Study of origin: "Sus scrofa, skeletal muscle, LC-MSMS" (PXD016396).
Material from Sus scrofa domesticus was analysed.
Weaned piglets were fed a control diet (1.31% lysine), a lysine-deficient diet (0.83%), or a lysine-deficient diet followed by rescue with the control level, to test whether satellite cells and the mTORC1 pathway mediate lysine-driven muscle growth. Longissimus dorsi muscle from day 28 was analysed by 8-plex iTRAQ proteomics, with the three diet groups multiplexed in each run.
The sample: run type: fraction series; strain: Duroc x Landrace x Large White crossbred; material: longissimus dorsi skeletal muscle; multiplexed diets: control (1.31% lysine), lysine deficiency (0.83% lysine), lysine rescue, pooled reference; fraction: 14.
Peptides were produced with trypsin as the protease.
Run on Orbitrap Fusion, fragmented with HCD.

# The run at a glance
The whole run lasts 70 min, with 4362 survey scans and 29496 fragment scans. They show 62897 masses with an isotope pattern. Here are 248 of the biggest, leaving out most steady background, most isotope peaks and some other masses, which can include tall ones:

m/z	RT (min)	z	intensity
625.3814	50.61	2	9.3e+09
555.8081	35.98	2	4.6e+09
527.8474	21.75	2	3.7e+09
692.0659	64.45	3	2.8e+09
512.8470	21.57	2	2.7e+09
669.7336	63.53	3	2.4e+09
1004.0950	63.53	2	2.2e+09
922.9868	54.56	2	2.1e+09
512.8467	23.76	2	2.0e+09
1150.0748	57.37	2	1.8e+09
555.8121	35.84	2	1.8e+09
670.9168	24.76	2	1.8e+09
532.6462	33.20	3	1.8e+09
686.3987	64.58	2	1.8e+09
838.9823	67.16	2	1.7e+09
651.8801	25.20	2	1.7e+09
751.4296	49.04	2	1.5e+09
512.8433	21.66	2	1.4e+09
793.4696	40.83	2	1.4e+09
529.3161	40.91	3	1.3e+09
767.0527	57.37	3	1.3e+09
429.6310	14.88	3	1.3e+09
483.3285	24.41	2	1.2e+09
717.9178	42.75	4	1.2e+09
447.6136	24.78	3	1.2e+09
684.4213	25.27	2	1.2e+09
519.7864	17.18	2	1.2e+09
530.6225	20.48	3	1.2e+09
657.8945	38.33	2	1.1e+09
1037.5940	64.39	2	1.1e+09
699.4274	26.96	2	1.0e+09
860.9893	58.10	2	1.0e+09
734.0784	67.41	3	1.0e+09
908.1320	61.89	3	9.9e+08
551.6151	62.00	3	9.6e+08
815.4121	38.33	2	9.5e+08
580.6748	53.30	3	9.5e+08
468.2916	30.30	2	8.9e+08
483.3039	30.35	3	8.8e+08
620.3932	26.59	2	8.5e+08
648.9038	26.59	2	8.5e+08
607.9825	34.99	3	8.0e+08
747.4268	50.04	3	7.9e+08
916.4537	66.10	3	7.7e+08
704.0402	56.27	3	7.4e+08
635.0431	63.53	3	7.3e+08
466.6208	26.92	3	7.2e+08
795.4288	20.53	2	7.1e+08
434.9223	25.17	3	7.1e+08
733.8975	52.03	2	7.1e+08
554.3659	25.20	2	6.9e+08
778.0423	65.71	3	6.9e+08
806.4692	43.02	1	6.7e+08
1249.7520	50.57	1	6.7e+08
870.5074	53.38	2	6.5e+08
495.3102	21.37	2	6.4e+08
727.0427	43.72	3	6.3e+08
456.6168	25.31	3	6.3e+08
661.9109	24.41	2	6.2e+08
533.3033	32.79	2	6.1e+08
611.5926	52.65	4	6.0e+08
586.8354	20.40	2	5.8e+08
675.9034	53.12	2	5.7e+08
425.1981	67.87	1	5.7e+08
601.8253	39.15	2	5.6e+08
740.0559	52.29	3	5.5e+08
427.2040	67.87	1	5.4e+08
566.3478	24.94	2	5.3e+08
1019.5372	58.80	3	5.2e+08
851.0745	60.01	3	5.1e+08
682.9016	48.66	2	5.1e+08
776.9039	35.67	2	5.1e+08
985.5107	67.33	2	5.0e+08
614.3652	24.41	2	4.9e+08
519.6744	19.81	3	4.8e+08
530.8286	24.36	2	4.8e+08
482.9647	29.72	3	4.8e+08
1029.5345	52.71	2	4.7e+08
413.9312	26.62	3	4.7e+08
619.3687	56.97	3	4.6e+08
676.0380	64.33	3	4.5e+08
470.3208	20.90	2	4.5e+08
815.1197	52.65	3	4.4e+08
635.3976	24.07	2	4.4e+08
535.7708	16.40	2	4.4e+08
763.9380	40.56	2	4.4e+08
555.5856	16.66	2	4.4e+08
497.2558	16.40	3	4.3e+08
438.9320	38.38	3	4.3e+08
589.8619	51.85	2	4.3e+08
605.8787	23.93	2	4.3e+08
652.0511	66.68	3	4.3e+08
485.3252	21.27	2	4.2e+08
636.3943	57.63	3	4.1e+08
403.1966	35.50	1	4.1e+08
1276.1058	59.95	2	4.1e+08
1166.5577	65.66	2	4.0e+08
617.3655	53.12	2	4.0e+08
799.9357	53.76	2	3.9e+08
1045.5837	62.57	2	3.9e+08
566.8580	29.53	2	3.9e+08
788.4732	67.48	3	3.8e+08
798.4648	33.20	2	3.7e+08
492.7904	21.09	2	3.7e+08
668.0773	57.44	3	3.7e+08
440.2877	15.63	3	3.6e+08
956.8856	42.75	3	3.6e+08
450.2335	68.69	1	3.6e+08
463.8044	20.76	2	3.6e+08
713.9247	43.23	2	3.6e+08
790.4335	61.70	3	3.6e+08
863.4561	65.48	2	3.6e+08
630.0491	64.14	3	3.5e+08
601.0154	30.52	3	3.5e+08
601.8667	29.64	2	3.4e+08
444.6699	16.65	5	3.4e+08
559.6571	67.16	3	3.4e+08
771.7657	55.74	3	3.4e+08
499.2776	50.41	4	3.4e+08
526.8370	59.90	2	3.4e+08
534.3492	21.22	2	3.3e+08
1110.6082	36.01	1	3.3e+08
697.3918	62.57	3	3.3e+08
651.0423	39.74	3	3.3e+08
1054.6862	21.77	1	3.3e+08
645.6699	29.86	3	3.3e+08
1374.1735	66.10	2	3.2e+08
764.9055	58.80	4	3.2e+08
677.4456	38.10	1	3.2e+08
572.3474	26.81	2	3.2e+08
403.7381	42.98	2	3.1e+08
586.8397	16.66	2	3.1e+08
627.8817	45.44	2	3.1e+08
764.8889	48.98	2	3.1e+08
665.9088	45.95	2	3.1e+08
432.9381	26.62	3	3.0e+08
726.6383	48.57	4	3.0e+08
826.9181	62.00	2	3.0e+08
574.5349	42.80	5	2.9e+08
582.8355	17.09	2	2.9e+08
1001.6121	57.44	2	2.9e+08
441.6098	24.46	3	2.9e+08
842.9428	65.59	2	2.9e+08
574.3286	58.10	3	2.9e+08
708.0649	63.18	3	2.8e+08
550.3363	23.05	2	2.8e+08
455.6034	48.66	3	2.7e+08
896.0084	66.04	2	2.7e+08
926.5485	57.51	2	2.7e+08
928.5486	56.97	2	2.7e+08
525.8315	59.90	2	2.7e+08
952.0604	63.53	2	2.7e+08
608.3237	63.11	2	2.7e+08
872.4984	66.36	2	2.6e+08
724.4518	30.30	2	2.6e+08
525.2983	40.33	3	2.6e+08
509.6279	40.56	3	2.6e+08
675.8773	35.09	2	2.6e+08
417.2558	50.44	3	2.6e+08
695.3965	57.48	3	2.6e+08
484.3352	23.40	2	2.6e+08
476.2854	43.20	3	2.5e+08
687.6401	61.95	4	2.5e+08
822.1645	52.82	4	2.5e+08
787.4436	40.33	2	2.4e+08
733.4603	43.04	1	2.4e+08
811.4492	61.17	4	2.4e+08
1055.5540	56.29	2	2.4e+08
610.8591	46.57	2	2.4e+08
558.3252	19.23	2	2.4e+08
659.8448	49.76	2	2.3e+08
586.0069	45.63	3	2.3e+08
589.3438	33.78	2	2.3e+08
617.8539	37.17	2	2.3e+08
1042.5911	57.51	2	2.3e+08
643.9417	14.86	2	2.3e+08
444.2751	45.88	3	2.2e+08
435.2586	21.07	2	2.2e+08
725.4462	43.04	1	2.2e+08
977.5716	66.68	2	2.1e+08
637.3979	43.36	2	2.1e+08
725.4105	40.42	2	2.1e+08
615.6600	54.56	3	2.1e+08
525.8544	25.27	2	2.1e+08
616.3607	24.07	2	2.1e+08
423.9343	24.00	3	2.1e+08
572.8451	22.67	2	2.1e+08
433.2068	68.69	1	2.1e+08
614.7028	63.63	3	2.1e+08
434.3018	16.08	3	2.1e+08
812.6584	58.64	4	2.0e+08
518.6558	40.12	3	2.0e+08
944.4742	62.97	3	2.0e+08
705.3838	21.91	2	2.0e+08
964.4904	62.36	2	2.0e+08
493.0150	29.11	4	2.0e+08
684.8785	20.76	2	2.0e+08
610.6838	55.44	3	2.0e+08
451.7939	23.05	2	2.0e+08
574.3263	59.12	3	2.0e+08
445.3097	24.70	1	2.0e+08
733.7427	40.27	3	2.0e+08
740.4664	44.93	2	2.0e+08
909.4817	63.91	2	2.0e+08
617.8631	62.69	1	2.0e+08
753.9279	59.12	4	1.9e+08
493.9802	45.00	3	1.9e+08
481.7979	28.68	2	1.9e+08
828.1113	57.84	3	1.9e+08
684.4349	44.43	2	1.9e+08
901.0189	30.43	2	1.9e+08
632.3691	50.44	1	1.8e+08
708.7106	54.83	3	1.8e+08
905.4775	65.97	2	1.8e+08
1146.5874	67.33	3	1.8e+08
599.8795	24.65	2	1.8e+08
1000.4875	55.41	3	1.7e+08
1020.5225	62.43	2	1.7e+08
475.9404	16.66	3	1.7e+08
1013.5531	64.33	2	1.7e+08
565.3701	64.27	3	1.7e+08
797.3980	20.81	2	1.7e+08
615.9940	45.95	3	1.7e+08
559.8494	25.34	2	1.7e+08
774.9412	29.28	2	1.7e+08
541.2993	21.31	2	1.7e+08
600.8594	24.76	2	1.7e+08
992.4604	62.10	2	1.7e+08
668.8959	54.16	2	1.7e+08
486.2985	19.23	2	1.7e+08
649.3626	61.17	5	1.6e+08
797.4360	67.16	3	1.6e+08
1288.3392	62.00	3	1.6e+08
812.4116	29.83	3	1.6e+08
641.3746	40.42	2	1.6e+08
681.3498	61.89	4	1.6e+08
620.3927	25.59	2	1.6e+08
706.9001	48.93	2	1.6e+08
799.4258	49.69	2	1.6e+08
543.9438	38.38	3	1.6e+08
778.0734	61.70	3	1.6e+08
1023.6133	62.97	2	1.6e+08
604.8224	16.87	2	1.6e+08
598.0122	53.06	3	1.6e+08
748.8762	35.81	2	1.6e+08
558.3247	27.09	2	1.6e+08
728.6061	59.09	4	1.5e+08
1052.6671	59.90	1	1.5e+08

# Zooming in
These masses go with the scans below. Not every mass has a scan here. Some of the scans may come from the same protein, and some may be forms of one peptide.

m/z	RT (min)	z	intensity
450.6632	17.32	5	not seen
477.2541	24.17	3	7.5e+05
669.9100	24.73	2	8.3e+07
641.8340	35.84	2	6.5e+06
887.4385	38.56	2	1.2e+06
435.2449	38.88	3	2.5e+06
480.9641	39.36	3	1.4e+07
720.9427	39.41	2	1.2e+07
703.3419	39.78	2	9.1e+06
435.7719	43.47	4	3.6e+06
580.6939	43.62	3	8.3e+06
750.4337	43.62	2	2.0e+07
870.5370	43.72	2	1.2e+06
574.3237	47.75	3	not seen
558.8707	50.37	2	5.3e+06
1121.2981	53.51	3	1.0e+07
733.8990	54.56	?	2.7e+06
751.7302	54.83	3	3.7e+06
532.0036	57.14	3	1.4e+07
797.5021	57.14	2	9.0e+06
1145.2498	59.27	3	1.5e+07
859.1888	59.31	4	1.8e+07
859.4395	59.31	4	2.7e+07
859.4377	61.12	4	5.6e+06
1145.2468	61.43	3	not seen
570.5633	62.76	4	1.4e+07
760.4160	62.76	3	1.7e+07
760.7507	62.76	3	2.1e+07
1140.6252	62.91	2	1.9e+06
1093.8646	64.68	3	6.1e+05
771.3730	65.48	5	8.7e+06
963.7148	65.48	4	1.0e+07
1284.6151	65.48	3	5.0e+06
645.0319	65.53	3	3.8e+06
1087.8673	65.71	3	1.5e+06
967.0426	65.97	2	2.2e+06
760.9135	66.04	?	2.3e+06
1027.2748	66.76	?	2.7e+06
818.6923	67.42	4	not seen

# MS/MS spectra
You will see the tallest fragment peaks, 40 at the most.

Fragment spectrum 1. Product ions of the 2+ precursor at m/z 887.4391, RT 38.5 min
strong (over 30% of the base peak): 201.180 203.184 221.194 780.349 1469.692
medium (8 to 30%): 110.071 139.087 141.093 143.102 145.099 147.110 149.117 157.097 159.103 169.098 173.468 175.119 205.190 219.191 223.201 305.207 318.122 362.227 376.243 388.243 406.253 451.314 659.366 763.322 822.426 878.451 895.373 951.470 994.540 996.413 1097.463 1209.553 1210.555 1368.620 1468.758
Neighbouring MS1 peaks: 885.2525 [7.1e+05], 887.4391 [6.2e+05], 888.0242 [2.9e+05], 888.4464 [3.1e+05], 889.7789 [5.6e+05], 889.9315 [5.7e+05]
What each peak is:
175.119: y1
318.122: y2-NH3
406.253: b1
763.322: y6-NH3
780.349: y6
878.451: p-H2O(2+)
895.373: y7
994.540: b7
996.413: y8
1097.463: y9
1210.555: y10
1368.620: y12
What it could be:
  [+304.2054]-TGTLTTN[+0.9840]QMSVC[+57.0215]R	confident

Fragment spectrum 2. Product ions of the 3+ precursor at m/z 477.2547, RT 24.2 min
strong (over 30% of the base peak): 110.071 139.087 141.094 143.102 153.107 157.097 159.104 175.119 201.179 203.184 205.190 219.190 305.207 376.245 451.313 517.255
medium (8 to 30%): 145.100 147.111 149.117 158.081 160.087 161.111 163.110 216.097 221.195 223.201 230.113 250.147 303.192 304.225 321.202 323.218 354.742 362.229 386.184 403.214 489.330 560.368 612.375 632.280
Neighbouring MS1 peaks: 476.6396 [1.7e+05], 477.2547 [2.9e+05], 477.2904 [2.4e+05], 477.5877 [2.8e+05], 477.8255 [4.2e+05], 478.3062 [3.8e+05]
What each peak is:
110.071: immonium H
175.119: y1
376.245: b1
386.184: y3-NH3
403.214: y3
489.330: b2
517.255: y4
560.368: b3
632.280: y5
What it could be:
  [+304.2054]-ALATHDNPMR	confident

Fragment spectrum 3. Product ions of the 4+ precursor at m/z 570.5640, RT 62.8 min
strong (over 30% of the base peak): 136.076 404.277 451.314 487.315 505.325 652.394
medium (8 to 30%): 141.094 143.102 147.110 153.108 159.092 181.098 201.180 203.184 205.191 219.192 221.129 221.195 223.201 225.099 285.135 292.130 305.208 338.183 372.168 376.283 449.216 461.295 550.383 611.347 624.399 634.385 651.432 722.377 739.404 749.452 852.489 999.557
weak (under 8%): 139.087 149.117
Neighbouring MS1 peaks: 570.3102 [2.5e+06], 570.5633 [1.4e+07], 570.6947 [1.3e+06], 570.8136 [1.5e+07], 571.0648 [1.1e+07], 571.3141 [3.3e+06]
What each peak is:
136.076: immonium Y
225.099: int. SH
285.135: int. HF
292.130: int. YQ
338.183: int. LSH
372.168: int. SHF
376.283: a1
404.277: b1
451.314: y1
487.315: b2-H2O
505.325: b2
611.347: y2
624.399: a3
634.385: b3-H2O
652.394: b3
722.377: y3-NH3
739.404: y3
852.489: y4
999.557: y5
What it could be:
  [+304.2054]-VTFYQLSHFLQC[+57.0215]K[+304.2054]	confident

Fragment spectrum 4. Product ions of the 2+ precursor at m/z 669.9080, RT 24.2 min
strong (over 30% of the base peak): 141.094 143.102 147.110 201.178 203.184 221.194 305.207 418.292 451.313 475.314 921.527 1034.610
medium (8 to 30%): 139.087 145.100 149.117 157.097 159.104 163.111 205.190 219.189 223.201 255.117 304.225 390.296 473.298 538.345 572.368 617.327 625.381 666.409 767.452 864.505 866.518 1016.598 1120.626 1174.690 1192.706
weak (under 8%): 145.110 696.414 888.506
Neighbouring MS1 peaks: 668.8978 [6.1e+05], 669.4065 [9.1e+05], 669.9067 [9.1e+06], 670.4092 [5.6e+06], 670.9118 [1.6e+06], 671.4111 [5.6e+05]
What each peak is:
390.296: a1
418.292: b1
451.313: y1
475.314: b2
572.368: b3
666.409: y3
767.452: y4
864.505: y5
888.506: b6
921.527: y6
What it could be:
  [+304.2054]-LGPTSQK[+304.2054]	confident

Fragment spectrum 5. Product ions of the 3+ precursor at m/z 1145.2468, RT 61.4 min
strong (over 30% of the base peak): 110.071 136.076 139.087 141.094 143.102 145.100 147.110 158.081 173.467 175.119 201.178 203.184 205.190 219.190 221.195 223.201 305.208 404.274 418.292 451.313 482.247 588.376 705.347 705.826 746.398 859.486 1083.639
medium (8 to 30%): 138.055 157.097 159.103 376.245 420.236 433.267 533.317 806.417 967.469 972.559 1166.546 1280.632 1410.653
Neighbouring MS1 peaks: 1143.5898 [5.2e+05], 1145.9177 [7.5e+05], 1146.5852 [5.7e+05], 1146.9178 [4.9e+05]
What each peak is:
110.071: immonium H
136.076: immonium Y
305.208: intact tag
404.274: b1
451.313: y1
533.317: b2
588.376: y2
806.417: b5
1083.639: y7
1166.546: b8
1280.632: b9
What it could be:
  [+304.2054]-VEGDTC[+57.0215]SLNEFTITGSTYAPIGEVHK[+304.2054]	fairly confident

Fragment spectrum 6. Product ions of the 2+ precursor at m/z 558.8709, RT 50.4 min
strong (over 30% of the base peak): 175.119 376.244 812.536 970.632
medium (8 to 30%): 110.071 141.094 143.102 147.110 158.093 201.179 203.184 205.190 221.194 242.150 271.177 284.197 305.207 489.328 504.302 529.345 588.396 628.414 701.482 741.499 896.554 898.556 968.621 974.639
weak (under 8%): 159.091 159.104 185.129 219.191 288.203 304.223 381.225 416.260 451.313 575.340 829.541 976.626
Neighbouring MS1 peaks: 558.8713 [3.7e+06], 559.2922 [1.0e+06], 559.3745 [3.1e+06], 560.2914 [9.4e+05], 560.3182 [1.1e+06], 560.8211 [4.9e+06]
What each peak is:
158.093: y1-NH3
175.119: y1
242.150: int. LQ
271.177: y2-NH3
288.203: y2
376.244: b1
416.260: y3
489.328: b2
529.345: y4
588.396: b3
628.414: y5
701.482: b4
741.499: y6
829.541: b5
What it could be:
  [+304.2054]-ALVLQLR	confident

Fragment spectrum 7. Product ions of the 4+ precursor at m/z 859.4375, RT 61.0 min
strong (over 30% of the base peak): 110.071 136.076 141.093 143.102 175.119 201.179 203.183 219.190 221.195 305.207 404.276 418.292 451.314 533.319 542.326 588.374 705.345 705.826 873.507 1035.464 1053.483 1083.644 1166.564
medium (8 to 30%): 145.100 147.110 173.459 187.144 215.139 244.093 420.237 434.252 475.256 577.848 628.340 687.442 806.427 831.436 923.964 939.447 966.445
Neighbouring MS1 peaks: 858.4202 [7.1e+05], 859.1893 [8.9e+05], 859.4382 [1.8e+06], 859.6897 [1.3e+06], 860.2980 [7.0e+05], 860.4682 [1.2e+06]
What each peak is:
110.071: immonium H
136.076: immonium Y
187.144: int. TI-CO
215.139: int. TI
244.093: int. NE
404.276: b1
451.314: y1
533.319: b2
542.326: y7(2+)
577.848: y8(2+)
588.374: y2
687.442: y3
806.427: b5
873.507: y5
966.445: b6
1035.464: b7-H2O
1053.483: b7
1083.644: y7
1166.564: b8
What it could be:
  [+304.2054]-VEGDTC[+57.0215]SLNEFTITGSTYAPIGEVHK[+304.2054] as its M+1 isotope	leaning
  [+304.2054]-VEGDTC[+57.0215]SLN[+0.9840]EFTITGSTYAPIGEVHK[+304.2054]	doubtful
The 1 Da shift has two readings: isotope or deamidation.

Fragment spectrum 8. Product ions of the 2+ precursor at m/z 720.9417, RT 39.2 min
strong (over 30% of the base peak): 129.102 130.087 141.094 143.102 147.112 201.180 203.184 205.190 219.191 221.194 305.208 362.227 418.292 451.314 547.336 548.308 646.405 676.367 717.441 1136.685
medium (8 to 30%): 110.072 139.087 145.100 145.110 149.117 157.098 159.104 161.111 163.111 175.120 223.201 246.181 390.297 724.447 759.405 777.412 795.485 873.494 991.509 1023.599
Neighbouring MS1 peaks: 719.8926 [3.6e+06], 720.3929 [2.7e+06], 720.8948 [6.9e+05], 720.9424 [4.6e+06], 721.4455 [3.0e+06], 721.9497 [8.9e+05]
What each peak is:
390.297: a1
418.292: b1
451.314: y1
547.336: b2
646.405: b3
717.441: b4
724.447: y4
795.485: y5
873.494: b6-H2O
1023.599: y7
What it could be:
  [+304.2054]-IEVASSVK[+304.2054]	confident

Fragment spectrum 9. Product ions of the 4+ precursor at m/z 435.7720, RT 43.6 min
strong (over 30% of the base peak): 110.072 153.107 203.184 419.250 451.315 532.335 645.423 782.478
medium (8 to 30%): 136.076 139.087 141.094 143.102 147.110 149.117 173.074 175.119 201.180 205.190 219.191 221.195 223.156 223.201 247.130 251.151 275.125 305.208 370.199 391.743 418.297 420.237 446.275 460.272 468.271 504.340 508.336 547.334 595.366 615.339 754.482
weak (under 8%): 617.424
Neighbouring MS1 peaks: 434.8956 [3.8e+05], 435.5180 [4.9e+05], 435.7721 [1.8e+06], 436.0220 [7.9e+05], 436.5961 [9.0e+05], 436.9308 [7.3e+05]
What each peak is:
110.072: immonium H
223.156: int. LH-CO
247.130: int. HH-CO
251.151: int. LH
275.125: int. HH
305.208: intact tag
391.743: b4(2+)
419.250: b1
451.315: y1
460.272: b5(2+)
504.340: a2
508.336: y2
532.335: b2
595.366: y3
617.424: a3
645.423: b3
754.482: a4
782.478: b4
What it could be:
  [+304.2054]-NLLHHILSGK[+304.2054]	confident

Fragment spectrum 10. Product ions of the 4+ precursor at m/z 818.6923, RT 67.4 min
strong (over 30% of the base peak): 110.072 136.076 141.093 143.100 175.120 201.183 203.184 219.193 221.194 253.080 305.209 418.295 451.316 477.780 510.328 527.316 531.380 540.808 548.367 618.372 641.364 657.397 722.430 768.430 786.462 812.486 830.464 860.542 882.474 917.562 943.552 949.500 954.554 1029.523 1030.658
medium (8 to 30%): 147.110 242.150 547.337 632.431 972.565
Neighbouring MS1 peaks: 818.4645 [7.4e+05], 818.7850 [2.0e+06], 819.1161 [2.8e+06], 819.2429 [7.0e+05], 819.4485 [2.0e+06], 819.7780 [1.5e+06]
What each peak is:
110.072: immonium H
175.120: y1
540.808: b8(2+)
812.486: y7
830.464: b6
943.552: b7
What it could be:
  [+304.2054]-GGPQSVIHVLADEVQHC[+57.0215]QSILNSILPR	tentative

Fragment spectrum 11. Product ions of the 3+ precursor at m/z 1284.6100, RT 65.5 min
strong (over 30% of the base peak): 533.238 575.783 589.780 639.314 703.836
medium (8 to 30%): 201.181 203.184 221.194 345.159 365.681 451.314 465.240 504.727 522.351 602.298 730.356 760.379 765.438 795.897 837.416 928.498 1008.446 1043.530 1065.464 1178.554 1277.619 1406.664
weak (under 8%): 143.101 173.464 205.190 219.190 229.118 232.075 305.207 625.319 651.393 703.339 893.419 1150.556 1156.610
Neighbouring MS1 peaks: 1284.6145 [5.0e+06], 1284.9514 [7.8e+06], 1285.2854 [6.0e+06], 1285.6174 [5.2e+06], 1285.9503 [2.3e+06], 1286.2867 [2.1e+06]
What each peak is:
229.118: int. VE
232.075: int. C[+57.0215]A
345.159: int. IC[+57.0215]A
365.681: b3(2+)
451.314: y1
465.240: b1
504.727: b5(2+)
522.351: y2
533.238: b6(2+)
589.780: b7(2+)
602.298: b2
639.314: b8(2+)
651.393: y3
703.836: b9(2+)
730.356: b3
760.379: b10(2+)
765.438: y4
795.897: b11(2+)
837.416: b12-H2O(2+)
893.419: b4
928.498: y5
1008.446: b5
1043.530: y6
1065.464: b6
1150.556: a7
1156.610: y7
1178.554: b7
1277.619: b8
1406.664: b9
What it could be:
  [+304.2054]-C[+57.0215]HQYDGLVELATIC[+57.0215]ALC[+57.0215]NDSALDYNEAK[+304.2054]	confident

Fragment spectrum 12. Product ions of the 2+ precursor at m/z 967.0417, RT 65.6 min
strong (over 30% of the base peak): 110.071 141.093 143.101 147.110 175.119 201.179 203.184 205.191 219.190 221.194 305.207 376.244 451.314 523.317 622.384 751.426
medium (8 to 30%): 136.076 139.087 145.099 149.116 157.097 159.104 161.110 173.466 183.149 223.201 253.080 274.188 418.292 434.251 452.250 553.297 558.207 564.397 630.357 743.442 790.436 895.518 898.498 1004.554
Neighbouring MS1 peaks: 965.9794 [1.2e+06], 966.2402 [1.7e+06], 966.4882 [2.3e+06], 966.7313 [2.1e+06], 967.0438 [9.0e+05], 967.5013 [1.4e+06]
What each peak is:
376.244: b1
451.314: y1
523.317: b2
564.397: y2
622.384: b3
751.426: b4
898.498: b5
What it could be:
  [+304.2054]-AFVEFLNDEIK[+304.2054]	confident

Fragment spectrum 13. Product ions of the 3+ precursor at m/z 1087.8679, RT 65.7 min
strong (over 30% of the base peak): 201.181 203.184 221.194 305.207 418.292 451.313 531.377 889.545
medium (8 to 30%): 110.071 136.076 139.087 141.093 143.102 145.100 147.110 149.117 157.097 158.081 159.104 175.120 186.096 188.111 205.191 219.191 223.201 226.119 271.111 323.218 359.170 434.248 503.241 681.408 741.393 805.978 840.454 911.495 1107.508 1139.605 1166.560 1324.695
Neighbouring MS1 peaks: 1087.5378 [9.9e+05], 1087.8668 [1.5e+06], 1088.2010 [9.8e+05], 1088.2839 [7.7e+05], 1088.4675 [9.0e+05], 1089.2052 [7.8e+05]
What each peak is:
359.170: int. PFN
418.292: b1
451.313: y1
531.377: b2
681.408: y3
889.545: b5
1166.560: y7-H2O
What it could be:
  [+304.2054]-LLPFNPQLFQDNC[+57.0215]GEMEQDTEK[+304.2054]	tentative

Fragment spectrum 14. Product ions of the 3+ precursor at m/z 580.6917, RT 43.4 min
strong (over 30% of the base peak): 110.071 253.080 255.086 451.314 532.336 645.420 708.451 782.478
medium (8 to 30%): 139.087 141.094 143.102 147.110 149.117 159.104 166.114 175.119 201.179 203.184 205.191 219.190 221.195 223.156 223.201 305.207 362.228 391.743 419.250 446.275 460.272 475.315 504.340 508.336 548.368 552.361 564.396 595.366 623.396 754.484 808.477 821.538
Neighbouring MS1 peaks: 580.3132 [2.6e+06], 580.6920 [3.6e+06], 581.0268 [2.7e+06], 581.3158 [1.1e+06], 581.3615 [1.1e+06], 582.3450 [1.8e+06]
The same neutral mass as scan 9, at another charge and at about the same time. Shared peaks include scan 9's b2, b3, b4, b4(2+), b5(2+), y1, y2 and y3.
What each peak is:
110.071: immonium H
391.743: b4(2+)
419.250: b1
451.314: y1
460.272: b5(2+)
504.340: a2
508.336: y2
532.336: b2
595.366: y3
645.420: b3
708.451: y4
754.484: a4
782.478: b4
821.538: y5
What it could be:
  [+304.2054]-NLLHHILSGK[+304.2054]	confident

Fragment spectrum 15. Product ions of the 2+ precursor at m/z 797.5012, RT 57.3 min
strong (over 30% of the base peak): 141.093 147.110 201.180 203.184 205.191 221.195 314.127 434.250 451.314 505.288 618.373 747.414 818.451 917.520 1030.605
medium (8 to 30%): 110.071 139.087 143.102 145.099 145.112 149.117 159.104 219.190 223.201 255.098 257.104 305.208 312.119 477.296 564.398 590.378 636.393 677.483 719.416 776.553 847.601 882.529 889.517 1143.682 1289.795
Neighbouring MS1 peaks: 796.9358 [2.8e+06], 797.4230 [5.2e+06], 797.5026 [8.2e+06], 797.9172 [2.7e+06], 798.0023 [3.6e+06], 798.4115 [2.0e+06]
What each peak is:
434.250: b1
451.314: y1
477.296: a2
505.288: b2
564.398: y2
590.378: a3
618.373: b3
677.483: y3
719.416: a4
747.414: b4
776.553: y4
818.451: b5
847.601: y5
917.520: b6
1030.605: b7
1143.682: b8
What it could be:
  [+304.2054]-EALEAVLIK[+304.2054]	confident

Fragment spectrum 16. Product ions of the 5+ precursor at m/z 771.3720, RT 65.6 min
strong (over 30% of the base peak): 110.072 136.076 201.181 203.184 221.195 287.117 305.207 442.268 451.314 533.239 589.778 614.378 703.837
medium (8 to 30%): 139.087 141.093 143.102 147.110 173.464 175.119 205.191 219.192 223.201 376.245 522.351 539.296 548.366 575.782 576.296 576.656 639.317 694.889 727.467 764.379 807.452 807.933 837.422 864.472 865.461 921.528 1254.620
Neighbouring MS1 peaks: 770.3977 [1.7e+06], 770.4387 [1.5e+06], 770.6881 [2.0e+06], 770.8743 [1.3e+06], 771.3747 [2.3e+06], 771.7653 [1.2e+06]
What each peak is:
110.072: immonium H
136.076: immonium Y
451.314: y1
522.351: y2
533.239: b6(2+)
589.778: b7(2+)
639.317: b8(2+)
703.837: b9(2+)
837.422: b12-H2O(2+)
What it could be:
  [+304.2054]-C[+57.0215]HQYDGLVELATIC[+57.0215]ALC[+57.0215]NDSALDYNEAK[+304.2054] as its M+1 isotope	tentative
  [+304.2054]-C[+57.0215]HQYDGLVELATIC[+57.0215]ALC[+57.0215]N[+0.9840]DSALDYNEAK[+304.2054]	doubtful
  [+304.2054]-C[+57.0215]HQYDGLVELATIC[+57.0215]ALC[+57.0215]NDSALDYN[+0.9840]EAK[+304.2054]	doubtful
The 1 Da shift has two readings: isotope or deamidation.

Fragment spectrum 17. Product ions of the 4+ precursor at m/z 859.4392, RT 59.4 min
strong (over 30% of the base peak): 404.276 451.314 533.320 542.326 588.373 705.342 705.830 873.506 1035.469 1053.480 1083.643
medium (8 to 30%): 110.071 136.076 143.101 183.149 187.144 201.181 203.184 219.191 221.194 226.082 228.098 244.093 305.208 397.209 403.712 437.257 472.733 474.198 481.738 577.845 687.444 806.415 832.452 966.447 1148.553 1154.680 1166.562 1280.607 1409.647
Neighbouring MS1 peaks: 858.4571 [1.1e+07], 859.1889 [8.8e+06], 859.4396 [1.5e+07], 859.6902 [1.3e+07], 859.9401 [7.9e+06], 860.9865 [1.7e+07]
What each peak is:
110.071: immonium H
136.076: immonium Y
226.082: int. NE-H2O
244.093: int. NE
397.209: int. PIGE
404.276: b1
437.257: y5(2+)
451.314: y1
533.320: b2
542.326: y7(2+)
577.845: y8(2+)
588.373: y2
687.444: y3
806.415: b5
832.452: y13(2+)
873.506: y5
966.447: b6
1035.469: b7-H2O
1053.480: b7
1083.643: y7
1148.553: b8-H2O
1154.680: y8
1166.562: b8
1280.607: b9
1409.647: b10
What it could be:
  [+304.2054]-VEGDTC[+57.0215]SLNEFTITGSTYAPIGEVHK[+304.2054] as its M+1 isotope	confident

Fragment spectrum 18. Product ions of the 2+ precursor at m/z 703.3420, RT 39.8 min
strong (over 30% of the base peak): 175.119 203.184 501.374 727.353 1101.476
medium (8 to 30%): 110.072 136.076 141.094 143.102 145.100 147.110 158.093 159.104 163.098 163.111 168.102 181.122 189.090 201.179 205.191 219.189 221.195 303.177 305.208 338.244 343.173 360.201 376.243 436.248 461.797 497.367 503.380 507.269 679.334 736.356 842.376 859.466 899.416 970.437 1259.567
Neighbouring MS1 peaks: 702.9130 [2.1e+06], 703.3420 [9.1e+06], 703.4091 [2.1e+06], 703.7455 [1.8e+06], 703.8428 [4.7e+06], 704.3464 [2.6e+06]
What each peak is:
136.076: immonium Y
158.093: y1-NH3
175.119: y1
303.177: y3
343.173: y4-NH3
360.201: y4
436.248: b1
507.269: y5
679.334: b3
727.353: y7
736.356: b4
842.376: y8
899.416: b5
970.437: y9
What it could be:
  [+304.2054]-MQDGYFGGAR	confident

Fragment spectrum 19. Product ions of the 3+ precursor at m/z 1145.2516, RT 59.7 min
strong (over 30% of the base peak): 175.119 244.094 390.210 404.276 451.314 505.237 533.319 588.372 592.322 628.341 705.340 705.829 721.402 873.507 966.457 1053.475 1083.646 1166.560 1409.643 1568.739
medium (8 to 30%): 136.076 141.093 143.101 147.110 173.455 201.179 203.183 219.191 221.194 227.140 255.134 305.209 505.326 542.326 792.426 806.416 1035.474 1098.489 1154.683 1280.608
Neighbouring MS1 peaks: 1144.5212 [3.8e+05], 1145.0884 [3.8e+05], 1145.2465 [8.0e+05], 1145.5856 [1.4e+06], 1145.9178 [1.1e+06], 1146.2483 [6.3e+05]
The same precursor as scan 5, but 2 min earlier. Shared peaks include that scan's b1, b2, b5, b8, b9, y1, y2 and y7.
What each peak is:
136.076: immonium Y
244.094: int. NE
305.209: intact tag
404.276: b1
451.314: y1
505.326: a2
533.319: b2
542.326: y7(2+)
588.372: y2
806.416: b5
873.507: y5
966.457: b6
1035.474: b7-H2O
1053.475: b7
1083.646: y7
1154.683: y8
1166.560: b8
1280.608: b9
1409.643: b10
What it could be:
  [+304.2054]-VEGDTC[+57.0215]SLNEFTITGSTYAPIGEVHK[+304.2054]	confident

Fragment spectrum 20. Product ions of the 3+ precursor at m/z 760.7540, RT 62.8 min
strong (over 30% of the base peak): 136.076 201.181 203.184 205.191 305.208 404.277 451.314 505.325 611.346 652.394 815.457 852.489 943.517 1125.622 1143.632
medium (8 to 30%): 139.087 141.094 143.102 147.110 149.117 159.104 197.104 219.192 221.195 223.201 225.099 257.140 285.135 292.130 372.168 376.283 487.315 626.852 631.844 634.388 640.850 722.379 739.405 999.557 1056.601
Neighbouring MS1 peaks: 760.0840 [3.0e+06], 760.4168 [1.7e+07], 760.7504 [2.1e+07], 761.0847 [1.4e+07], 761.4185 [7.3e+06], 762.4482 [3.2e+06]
What each peak is:
136.076: immonium Y
197.104: int. SH-CO
225.099: int. SH
257.140: int. HF-CO
285.135: int. HF
292.130: int. YQ
372.168: int. SHF
376.283: a1
404.277: b1
451.314: y1
487.315: b2-H2O
505.325: b2
611.346: y2
631.844: b8-H2O(2+)
634.388: b3-H2O
640.850: b8(2+)
652.394: b3
722.379: y3-NH3
739.405: y3
815.457: b4
852.489: y4
943.517: b5
999.557: y5
1056.601: b6
1125.622: b7-H2O
1143.632: b7
What it could be:
  [+304.2054]-VTFYQLSHFLQC[+57.0215]K[+304.2054] as its M+1 isotope	confident

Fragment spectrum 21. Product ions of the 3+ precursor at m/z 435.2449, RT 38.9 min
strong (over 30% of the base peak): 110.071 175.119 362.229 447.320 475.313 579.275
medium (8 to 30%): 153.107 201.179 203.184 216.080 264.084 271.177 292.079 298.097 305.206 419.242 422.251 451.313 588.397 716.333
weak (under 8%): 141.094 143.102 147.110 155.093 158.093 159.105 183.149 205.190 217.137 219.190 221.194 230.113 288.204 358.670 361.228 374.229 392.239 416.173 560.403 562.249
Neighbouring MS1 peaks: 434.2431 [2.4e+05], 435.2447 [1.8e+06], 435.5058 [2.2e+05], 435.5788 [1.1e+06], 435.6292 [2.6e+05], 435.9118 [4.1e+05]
What each peak is:
110.071: immonium H
158.093: y1-NH3
175.119: y1
264.084: int. C[+57.0215]M-CO
271.177: y2-NH3
288.204: y2
292.079: int. C[+57.0215]M
298.097: int. HC[+57.0215]
358.670: y5(2+)
362.229: b1
419.242: y3
447.320: a2
475.313: b2
560.403: a3
562.249: y4-NH3
579.275: y4
588.397: b3
716.333: y5
What it could be:
  [+304.2054]-GLLHC[+57.0215]MIR	confident

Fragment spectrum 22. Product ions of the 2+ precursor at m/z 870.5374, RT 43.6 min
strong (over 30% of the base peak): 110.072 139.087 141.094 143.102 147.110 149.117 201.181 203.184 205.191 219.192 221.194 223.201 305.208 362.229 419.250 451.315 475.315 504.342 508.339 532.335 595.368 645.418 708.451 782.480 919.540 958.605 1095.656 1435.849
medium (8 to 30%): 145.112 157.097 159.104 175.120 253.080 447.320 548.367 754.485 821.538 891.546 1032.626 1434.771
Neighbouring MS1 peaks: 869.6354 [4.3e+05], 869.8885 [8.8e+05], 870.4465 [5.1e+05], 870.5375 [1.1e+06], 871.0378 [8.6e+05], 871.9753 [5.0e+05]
Same neutral mass as scan 9, at another charge and at about the same time. Shared peaks include that scan's b1, b2, b3, b4, y1, y2 and y3.
What each peak is:
110.072: immonium H
419.250: b1
451.315: y1
504.342: a2
508.339: y2
532.335: b2
595.368: y3
645.418: b3
708.451: y4
754.485: a4
782.480: b4
821.538: y5
891.546: a5
919.540: b5
958.605: y6
1032.626: b6
1095.656: y7
What it could be:
  [+304.2054]-NLLHHILSGK[+304.2054]	confident

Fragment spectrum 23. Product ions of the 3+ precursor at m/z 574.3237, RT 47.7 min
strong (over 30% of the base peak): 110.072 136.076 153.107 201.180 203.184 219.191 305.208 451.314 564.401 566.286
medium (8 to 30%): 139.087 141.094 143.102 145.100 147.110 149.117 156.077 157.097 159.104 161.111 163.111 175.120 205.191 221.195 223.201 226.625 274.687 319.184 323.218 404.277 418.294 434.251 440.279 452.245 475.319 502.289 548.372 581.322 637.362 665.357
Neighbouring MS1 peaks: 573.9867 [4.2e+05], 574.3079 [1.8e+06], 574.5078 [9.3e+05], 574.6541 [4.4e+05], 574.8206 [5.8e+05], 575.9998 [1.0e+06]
What each peak is:
451.314: y1
452.245: b1
502.289: b2-CH4SO
564.401: y2
566.286: b2
637.362: a3
665.357: b3
What it could be:
  [+304.2054]-M[+15.9949]NVFDTELK[+304.2054]	fairly confident

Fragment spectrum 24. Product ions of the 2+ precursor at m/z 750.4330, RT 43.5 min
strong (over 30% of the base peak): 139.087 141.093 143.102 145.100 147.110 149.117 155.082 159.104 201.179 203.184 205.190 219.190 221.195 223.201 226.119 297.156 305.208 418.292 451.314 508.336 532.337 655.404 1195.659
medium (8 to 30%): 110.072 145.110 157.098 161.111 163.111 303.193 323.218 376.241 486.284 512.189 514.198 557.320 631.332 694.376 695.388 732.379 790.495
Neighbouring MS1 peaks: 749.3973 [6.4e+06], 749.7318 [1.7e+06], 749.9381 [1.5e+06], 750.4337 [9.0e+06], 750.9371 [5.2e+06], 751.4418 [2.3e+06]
What each peak is:
451.314: y1
508.336: y2
631.332: b4
655.404: y3
732.379: b5
What it could be:
  [+304.2054]-PGGDTIFGK[+304.2054]	confident

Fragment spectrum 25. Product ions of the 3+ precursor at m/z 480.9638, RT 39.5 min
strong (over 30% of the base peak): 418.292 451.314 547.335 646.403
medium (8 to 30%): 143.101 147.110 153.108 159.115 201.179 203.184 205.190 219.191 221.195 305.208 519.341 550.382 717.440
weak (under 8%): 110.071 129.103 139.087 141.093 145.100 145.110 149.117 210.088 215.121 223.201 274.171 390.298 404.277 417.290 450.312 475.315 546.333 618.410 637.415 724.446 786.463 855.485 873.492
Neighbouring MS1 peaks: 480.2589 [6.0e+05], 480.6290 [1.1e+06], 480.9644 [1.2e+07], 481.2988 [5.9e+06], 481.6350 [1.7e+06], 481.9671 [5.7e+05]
The same neutral mass as scan 8, in a different charge state and at about the same time. The peaks in common include scan 8's b1, b2, b3, b4, y1 and y4.
What each peak is:
305.208: intact tag
390.298: a1
418.292: b1
451.314: y1
519.341: a2
547.335: b2
550.382: y2
618.410: a3
637.415: y3
646.403: b3
717.440: b4
724.446: y4
786.463: b5-H2O
873.492: b6-H2O
What it could be:
  [+304.2054]-IEVASSVK[+304.2054]	confident

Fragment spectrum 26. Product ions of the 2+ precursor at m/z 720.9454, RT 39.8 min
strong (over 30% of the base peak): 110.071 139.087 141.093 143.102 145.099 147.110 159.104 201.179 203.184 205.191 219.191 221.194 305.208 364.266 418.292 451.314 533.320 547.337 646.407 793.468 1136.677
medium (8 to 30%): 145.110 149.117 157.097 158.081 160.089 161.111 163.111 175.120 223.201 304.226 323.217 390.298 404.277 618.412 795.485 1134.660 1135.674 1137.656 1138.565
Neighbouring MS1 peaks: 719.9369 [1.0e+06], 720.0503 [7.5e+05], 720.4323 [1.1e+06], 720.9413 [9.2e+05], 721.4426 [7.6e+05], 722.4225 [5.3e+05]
The same neutral mass as scan 25, in a different charge state and at about the same time. The peaks in common include scan 25's b1, b2, b3 and y1.
What each peak is:
390.298: a1
418.292: b1
451.314: y1
547.337: b2
618.412: a3
646.407: b3
795.485: y5
What it could be:
  [+304.2054]-IEVASSVK[+304.2054]	fairly confident

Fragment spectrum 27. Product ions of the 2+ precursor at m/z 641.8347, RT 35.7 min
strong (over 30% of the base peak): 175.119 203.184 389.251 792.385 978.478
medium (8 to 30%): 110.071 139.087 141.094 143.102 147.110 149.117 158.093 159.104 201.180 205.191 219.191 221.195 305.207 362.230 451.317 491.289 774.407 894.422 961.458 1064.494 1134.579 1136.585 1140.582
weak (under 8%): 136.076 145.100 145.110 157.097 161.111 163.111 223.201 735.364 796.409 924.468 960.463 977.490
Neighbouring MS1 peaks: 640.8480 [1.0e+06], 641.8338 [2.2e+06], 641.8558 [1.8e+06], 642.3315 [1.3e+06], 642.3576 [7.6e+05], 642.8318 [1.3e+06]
What each peak is:
158.093: y1-NH3
175.119: y1
389.251: y3
491.289: b1
735.364: y7
792.385: y8
894.422: b6
What it could be:
  [+304.2054]-WGSGSDTLR	confident

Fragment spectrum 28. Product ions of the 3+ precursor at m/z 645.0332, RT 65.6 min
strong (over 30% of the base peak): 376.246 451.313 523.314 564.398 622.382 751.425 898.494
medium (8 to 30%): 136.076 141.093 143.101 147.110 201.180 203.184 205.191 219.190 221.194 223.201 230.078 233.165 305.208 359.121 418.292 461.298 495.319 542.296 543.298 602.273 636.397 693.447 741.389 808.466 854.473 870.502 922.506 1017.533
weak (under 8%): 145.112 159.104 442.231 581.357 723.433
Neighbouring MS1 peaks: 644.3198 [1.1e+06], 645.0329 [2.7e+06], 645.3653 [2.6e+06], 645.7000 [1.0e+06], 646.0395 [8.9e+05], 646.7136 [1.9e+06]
The same neutral mass as scan 12, in a different charge state and at about the same time. Shared peaks include scan 12's b1, b2, b3, b4, b5, y1 and y2.
What each peak is:
305.208: intact tag
376.246: b1
451.313: y1
495.319: a2
523.314: b2
564.398: y2
622.382: b3
693.447: y3
723.433: a4
751.425: b4
808.466: y4
870.502: a5
898.494: b5
922.506: y5
What it could be:
  [+304.2054]-AFVEFLNDEIK[+304.2054]	confident

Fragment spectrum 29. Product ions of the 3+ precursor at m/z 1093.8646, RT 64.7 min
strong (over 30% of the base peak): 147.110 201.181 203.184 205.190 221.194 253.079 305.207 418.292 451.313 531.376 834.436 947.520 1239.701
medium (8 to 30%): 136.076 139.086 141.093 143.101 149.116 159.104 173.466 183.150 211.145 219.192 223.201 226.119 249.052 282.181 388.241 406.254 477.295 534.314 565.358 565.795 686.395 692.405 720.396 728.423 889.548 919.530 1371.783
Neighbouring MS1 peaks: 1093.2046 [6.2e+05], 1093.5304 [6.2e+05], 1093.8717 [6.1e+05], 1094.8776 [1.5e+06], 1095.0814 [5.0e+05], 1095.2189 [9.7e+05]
What each peak is:
418.292: b1
451.313: y1
531.376: b2
889.548: b5
What it could be:
  [+304.2054]-LLPFNPQLFQDNC[+57.0215]GEM[+15.9949]EQDTEK[+304.2054] as its M+2 isotope	doubtful
  [+304.2054]-LLPFNPQLFQDN[+0.9840]C[+57.0215]GEM[+15.9949]EQDTEK[+304.2054] as its M+1 isotope	doubtful
The 1 Da shift has two readings: isotope or deamidation.

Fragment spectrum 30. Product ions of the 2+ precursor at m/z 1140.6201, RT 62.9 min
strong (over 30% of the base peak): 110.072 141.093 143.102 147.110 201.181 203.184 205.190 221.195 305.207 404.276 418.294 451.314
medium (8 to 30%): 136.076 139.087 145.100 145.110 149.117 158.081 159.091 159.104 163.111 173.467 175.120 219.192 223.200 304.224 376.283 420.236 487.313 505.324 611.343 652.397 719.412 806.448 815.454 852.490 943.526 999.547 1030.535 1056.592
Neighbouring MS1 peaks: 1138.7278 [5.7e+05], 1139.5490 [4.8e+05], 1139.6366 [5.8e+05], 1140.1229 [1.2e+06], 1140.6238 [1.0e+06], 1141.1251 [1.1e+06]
What each peak is:
110.072: immonium H
136.076: immonium Y
376.283: a1
404.276: b1
451.314: y1
487.313: b2-H2O
505.324: b2
611.343: y2
652.397: b3
815.454: b4
852.490: y4
943.526: b5
999.547: y5
1056.592: b6
What it could be:
  [+304.2054]-VTFYQLSHFLQC[+57.0215]K[+304.2054] as its M+1 isotope	confident

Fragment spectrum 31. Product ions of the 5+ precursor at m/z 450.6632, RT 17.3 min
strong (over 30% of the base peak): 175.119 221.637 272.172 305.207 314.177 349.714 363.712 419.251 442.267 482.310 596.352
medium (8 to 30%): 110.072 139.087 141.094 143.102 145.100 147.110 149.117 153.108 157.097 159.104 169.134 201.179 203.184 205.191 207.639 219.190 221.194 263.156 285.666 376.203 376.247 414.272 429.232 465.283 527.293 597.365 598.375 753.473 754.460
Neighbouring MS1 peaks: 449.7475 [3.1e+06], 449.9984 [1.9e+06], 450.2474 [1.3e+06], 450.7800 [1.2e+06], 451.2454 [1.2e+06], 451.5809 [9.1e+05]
What each peak is: nothing assigned
What it could be: unassigned

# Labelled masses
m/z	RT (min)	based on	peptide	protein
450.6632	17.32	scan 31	no label	-
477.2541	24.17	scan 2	[+304.2054]-ALATHDNPMR	ATP2A2
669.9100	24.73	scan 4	[+304.2054]-LGPTSQK[+304.2054]	PHKA1
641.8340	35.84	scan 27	[+304.2054]-WGSGSDTLR	ATP2A2 (or a close relative)
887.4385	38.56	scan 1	[+304.2054]-TGTLTTN[+0.9840]QMSVC[+57.0215]R	ATP2A2 (or a close relative)
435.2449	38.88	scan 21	[+304.2054]-GLLHC[+57.0215]MIR	PHKA1
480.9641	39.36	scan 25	[+304.2054]-IEVASSVK[+304.2054]	ATP2A2
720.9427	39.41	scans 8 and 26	[+304.2054]-IEVASSVK[+304.2054]	ATP2A2
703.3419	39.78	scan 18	[+304.2054]-MQDGYFGGAR	PHKA1
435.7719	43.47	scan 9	[+304.2054]-NLLHHILSGK[+304.2054]	PHKA1
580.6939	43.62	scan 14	[+304.2054]-NLLHHILSGK[+304.2054]	PHKA1
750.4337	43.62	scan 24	[+304.2054]-PGGDTIFGK[+304.2054]	HINT1
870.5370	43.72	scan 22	[+304.2054]-NLLHHILSGK[+304.2054]	PHKA1
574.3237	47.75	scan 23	[+304.2054]-M[+15.9949]NVFDTELK[+304.2054]	ATP2A2
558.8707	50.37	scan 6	[+304.2054]-ALVLQLR	PHKA1
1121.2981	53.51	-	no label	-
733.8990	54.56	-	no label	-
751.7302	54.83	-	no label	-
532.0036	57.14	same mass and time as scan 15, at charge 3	[+304.2054]-EALEAVLIK[+304.2054]	PHKA1
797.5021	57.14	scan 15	[+304.2054]-EALEAVLIK[+304.2054]	PHKA1
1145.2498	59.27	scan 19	[+304.2054]-VEGDTC[+57.0215]SLNEFTITGSTYAPIGEVHK[+304.2054]	ATP2A2
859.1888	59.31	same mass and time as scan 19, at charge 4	[+304.2054]-VEGDTC[+57.0215]SLNEFTITGSTYAPIGEVHK[+304.2054]	ATP2A2
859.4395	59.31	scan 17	[+304.2054]-VEGDTC[+57.0215]SLNEFTITGSTYAPIGEVHK[+304.2054] as its M+1 isotope	ATP2A2
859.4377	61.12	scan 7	[+304.2054]-VEGDTC[+57.0215]SLNEFTITGSTYAPIGEVHK[+304.2054] as its M+1 isotope (uncertain)	ATP2A2
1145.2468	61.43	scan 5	[+304.2054]-VEGDTC[+57.0215]SLNEFTITGSTYAPIGEVHK[+304.2054]	ATP2A2
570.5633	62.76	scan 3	[+304.2054]-VTFYQLSHFLQC[+57.0215]K[+304.2054]	ATP2A2
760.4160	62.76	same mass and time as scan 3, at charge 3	[+304.2054]-VTFYQLSHFLQC[+57.0215]K[+304.2054]	ATP2A2
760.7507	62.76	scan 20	[+304.2054]-VTFYQLSHFLQC[+57.0215]K[+304.2054] as its M+1 isotope	ATP2A2
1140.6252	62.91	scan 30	[+304.2054]-VTFYQLSHFLQC[+57.0215]K[+304.2054] as its M+1 isotope	ATP2A2
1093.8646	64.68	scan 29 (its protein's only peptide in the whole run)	[+304.2054]-LLPFNPQLFQDNC[+57.0215]GEM[+15.9949]EQDTEK[+304.2054] as its M+2 isotope (only a guess)	Endonuclease domain-containing 1 protein (A0A8D0SAZ0), if the peptide is right (rests on one peptide)
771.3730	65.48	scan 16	[+304.2054]-C[+57.0215]HQYDGLVELATIC[+57.0215]ALC[+57.0215]NDSALDYNEAK[+304.2054] as its M+1 isotope (only a guess)	ATP2A2, if the peptide is right
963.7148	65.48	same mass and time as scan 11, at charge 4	[+304.2054]-C[+57.0215]HQYDGLVELATIC[+57.0215]ALC[+57.0215]NDSALDYNEAK[+304.2054]	ATP2A2
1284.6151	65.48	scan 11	[+304.2054]-C[+57.0215]HQYDGLVELATIC[+57.0215]ALC[+57.0215]NDSALDYNEAK[+304.2054]	ATP2A2
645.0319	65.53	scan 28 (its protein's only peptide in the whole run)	[+304.2054]-AFVEFLNDEIK[+304.2054]	C1QBP (rests on one peptide)
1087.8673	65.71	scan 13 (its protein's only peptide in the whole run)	[+304.2054]-LLPFNPQLFQDNC[+57.0215]GEMEQDTEK[+304.2054] (uncertain)	Endonuclease domain-containing 1 protein (A0A8D0SAZ0), if the peptide is right (rests on one peptide)
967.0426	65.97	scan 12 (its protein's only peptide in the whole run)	[+304.2054]-AFVEFLNDEIK[+304.2054]	C1QBP (rests on one peptide)
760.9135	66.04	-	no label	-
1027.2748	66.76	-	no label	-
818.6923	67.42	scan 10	[+304.2054]-GGPQSVIHVLADEVQHC[+57.0215]QSILNSILPR (uncertain)	PHKA1, if the peptide is right

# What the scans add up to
- Scans 1, 2, 3, 5, 7, 8, 11, 17, 19, 20, 23, 25, 26, 27 and 30: 8 peptides of Sarcoplasmic/endoplasmic reticulum calcium ATPase 2 (ATP2A2, P11607). These scans cover residues 353-365, 372-397, 404-431, 452-460, 551-559, 562-571, 604-611 and 864-876 of its 1042 residues. 2 of the peptides could also come from a close relative. Scan 16 may belong here too.
- Scans 4, 6, 9, 14, 15, 18, 21 and 22: 6 peptides of Phosphorylase b kinase regulatory subunit (PHKA1, F1RPM0). These scans cover residues 87-94, 353-361, 589-598, 677-683, 765-771 and 956-965 of its 1227 residues. Scan 10 may belong here too.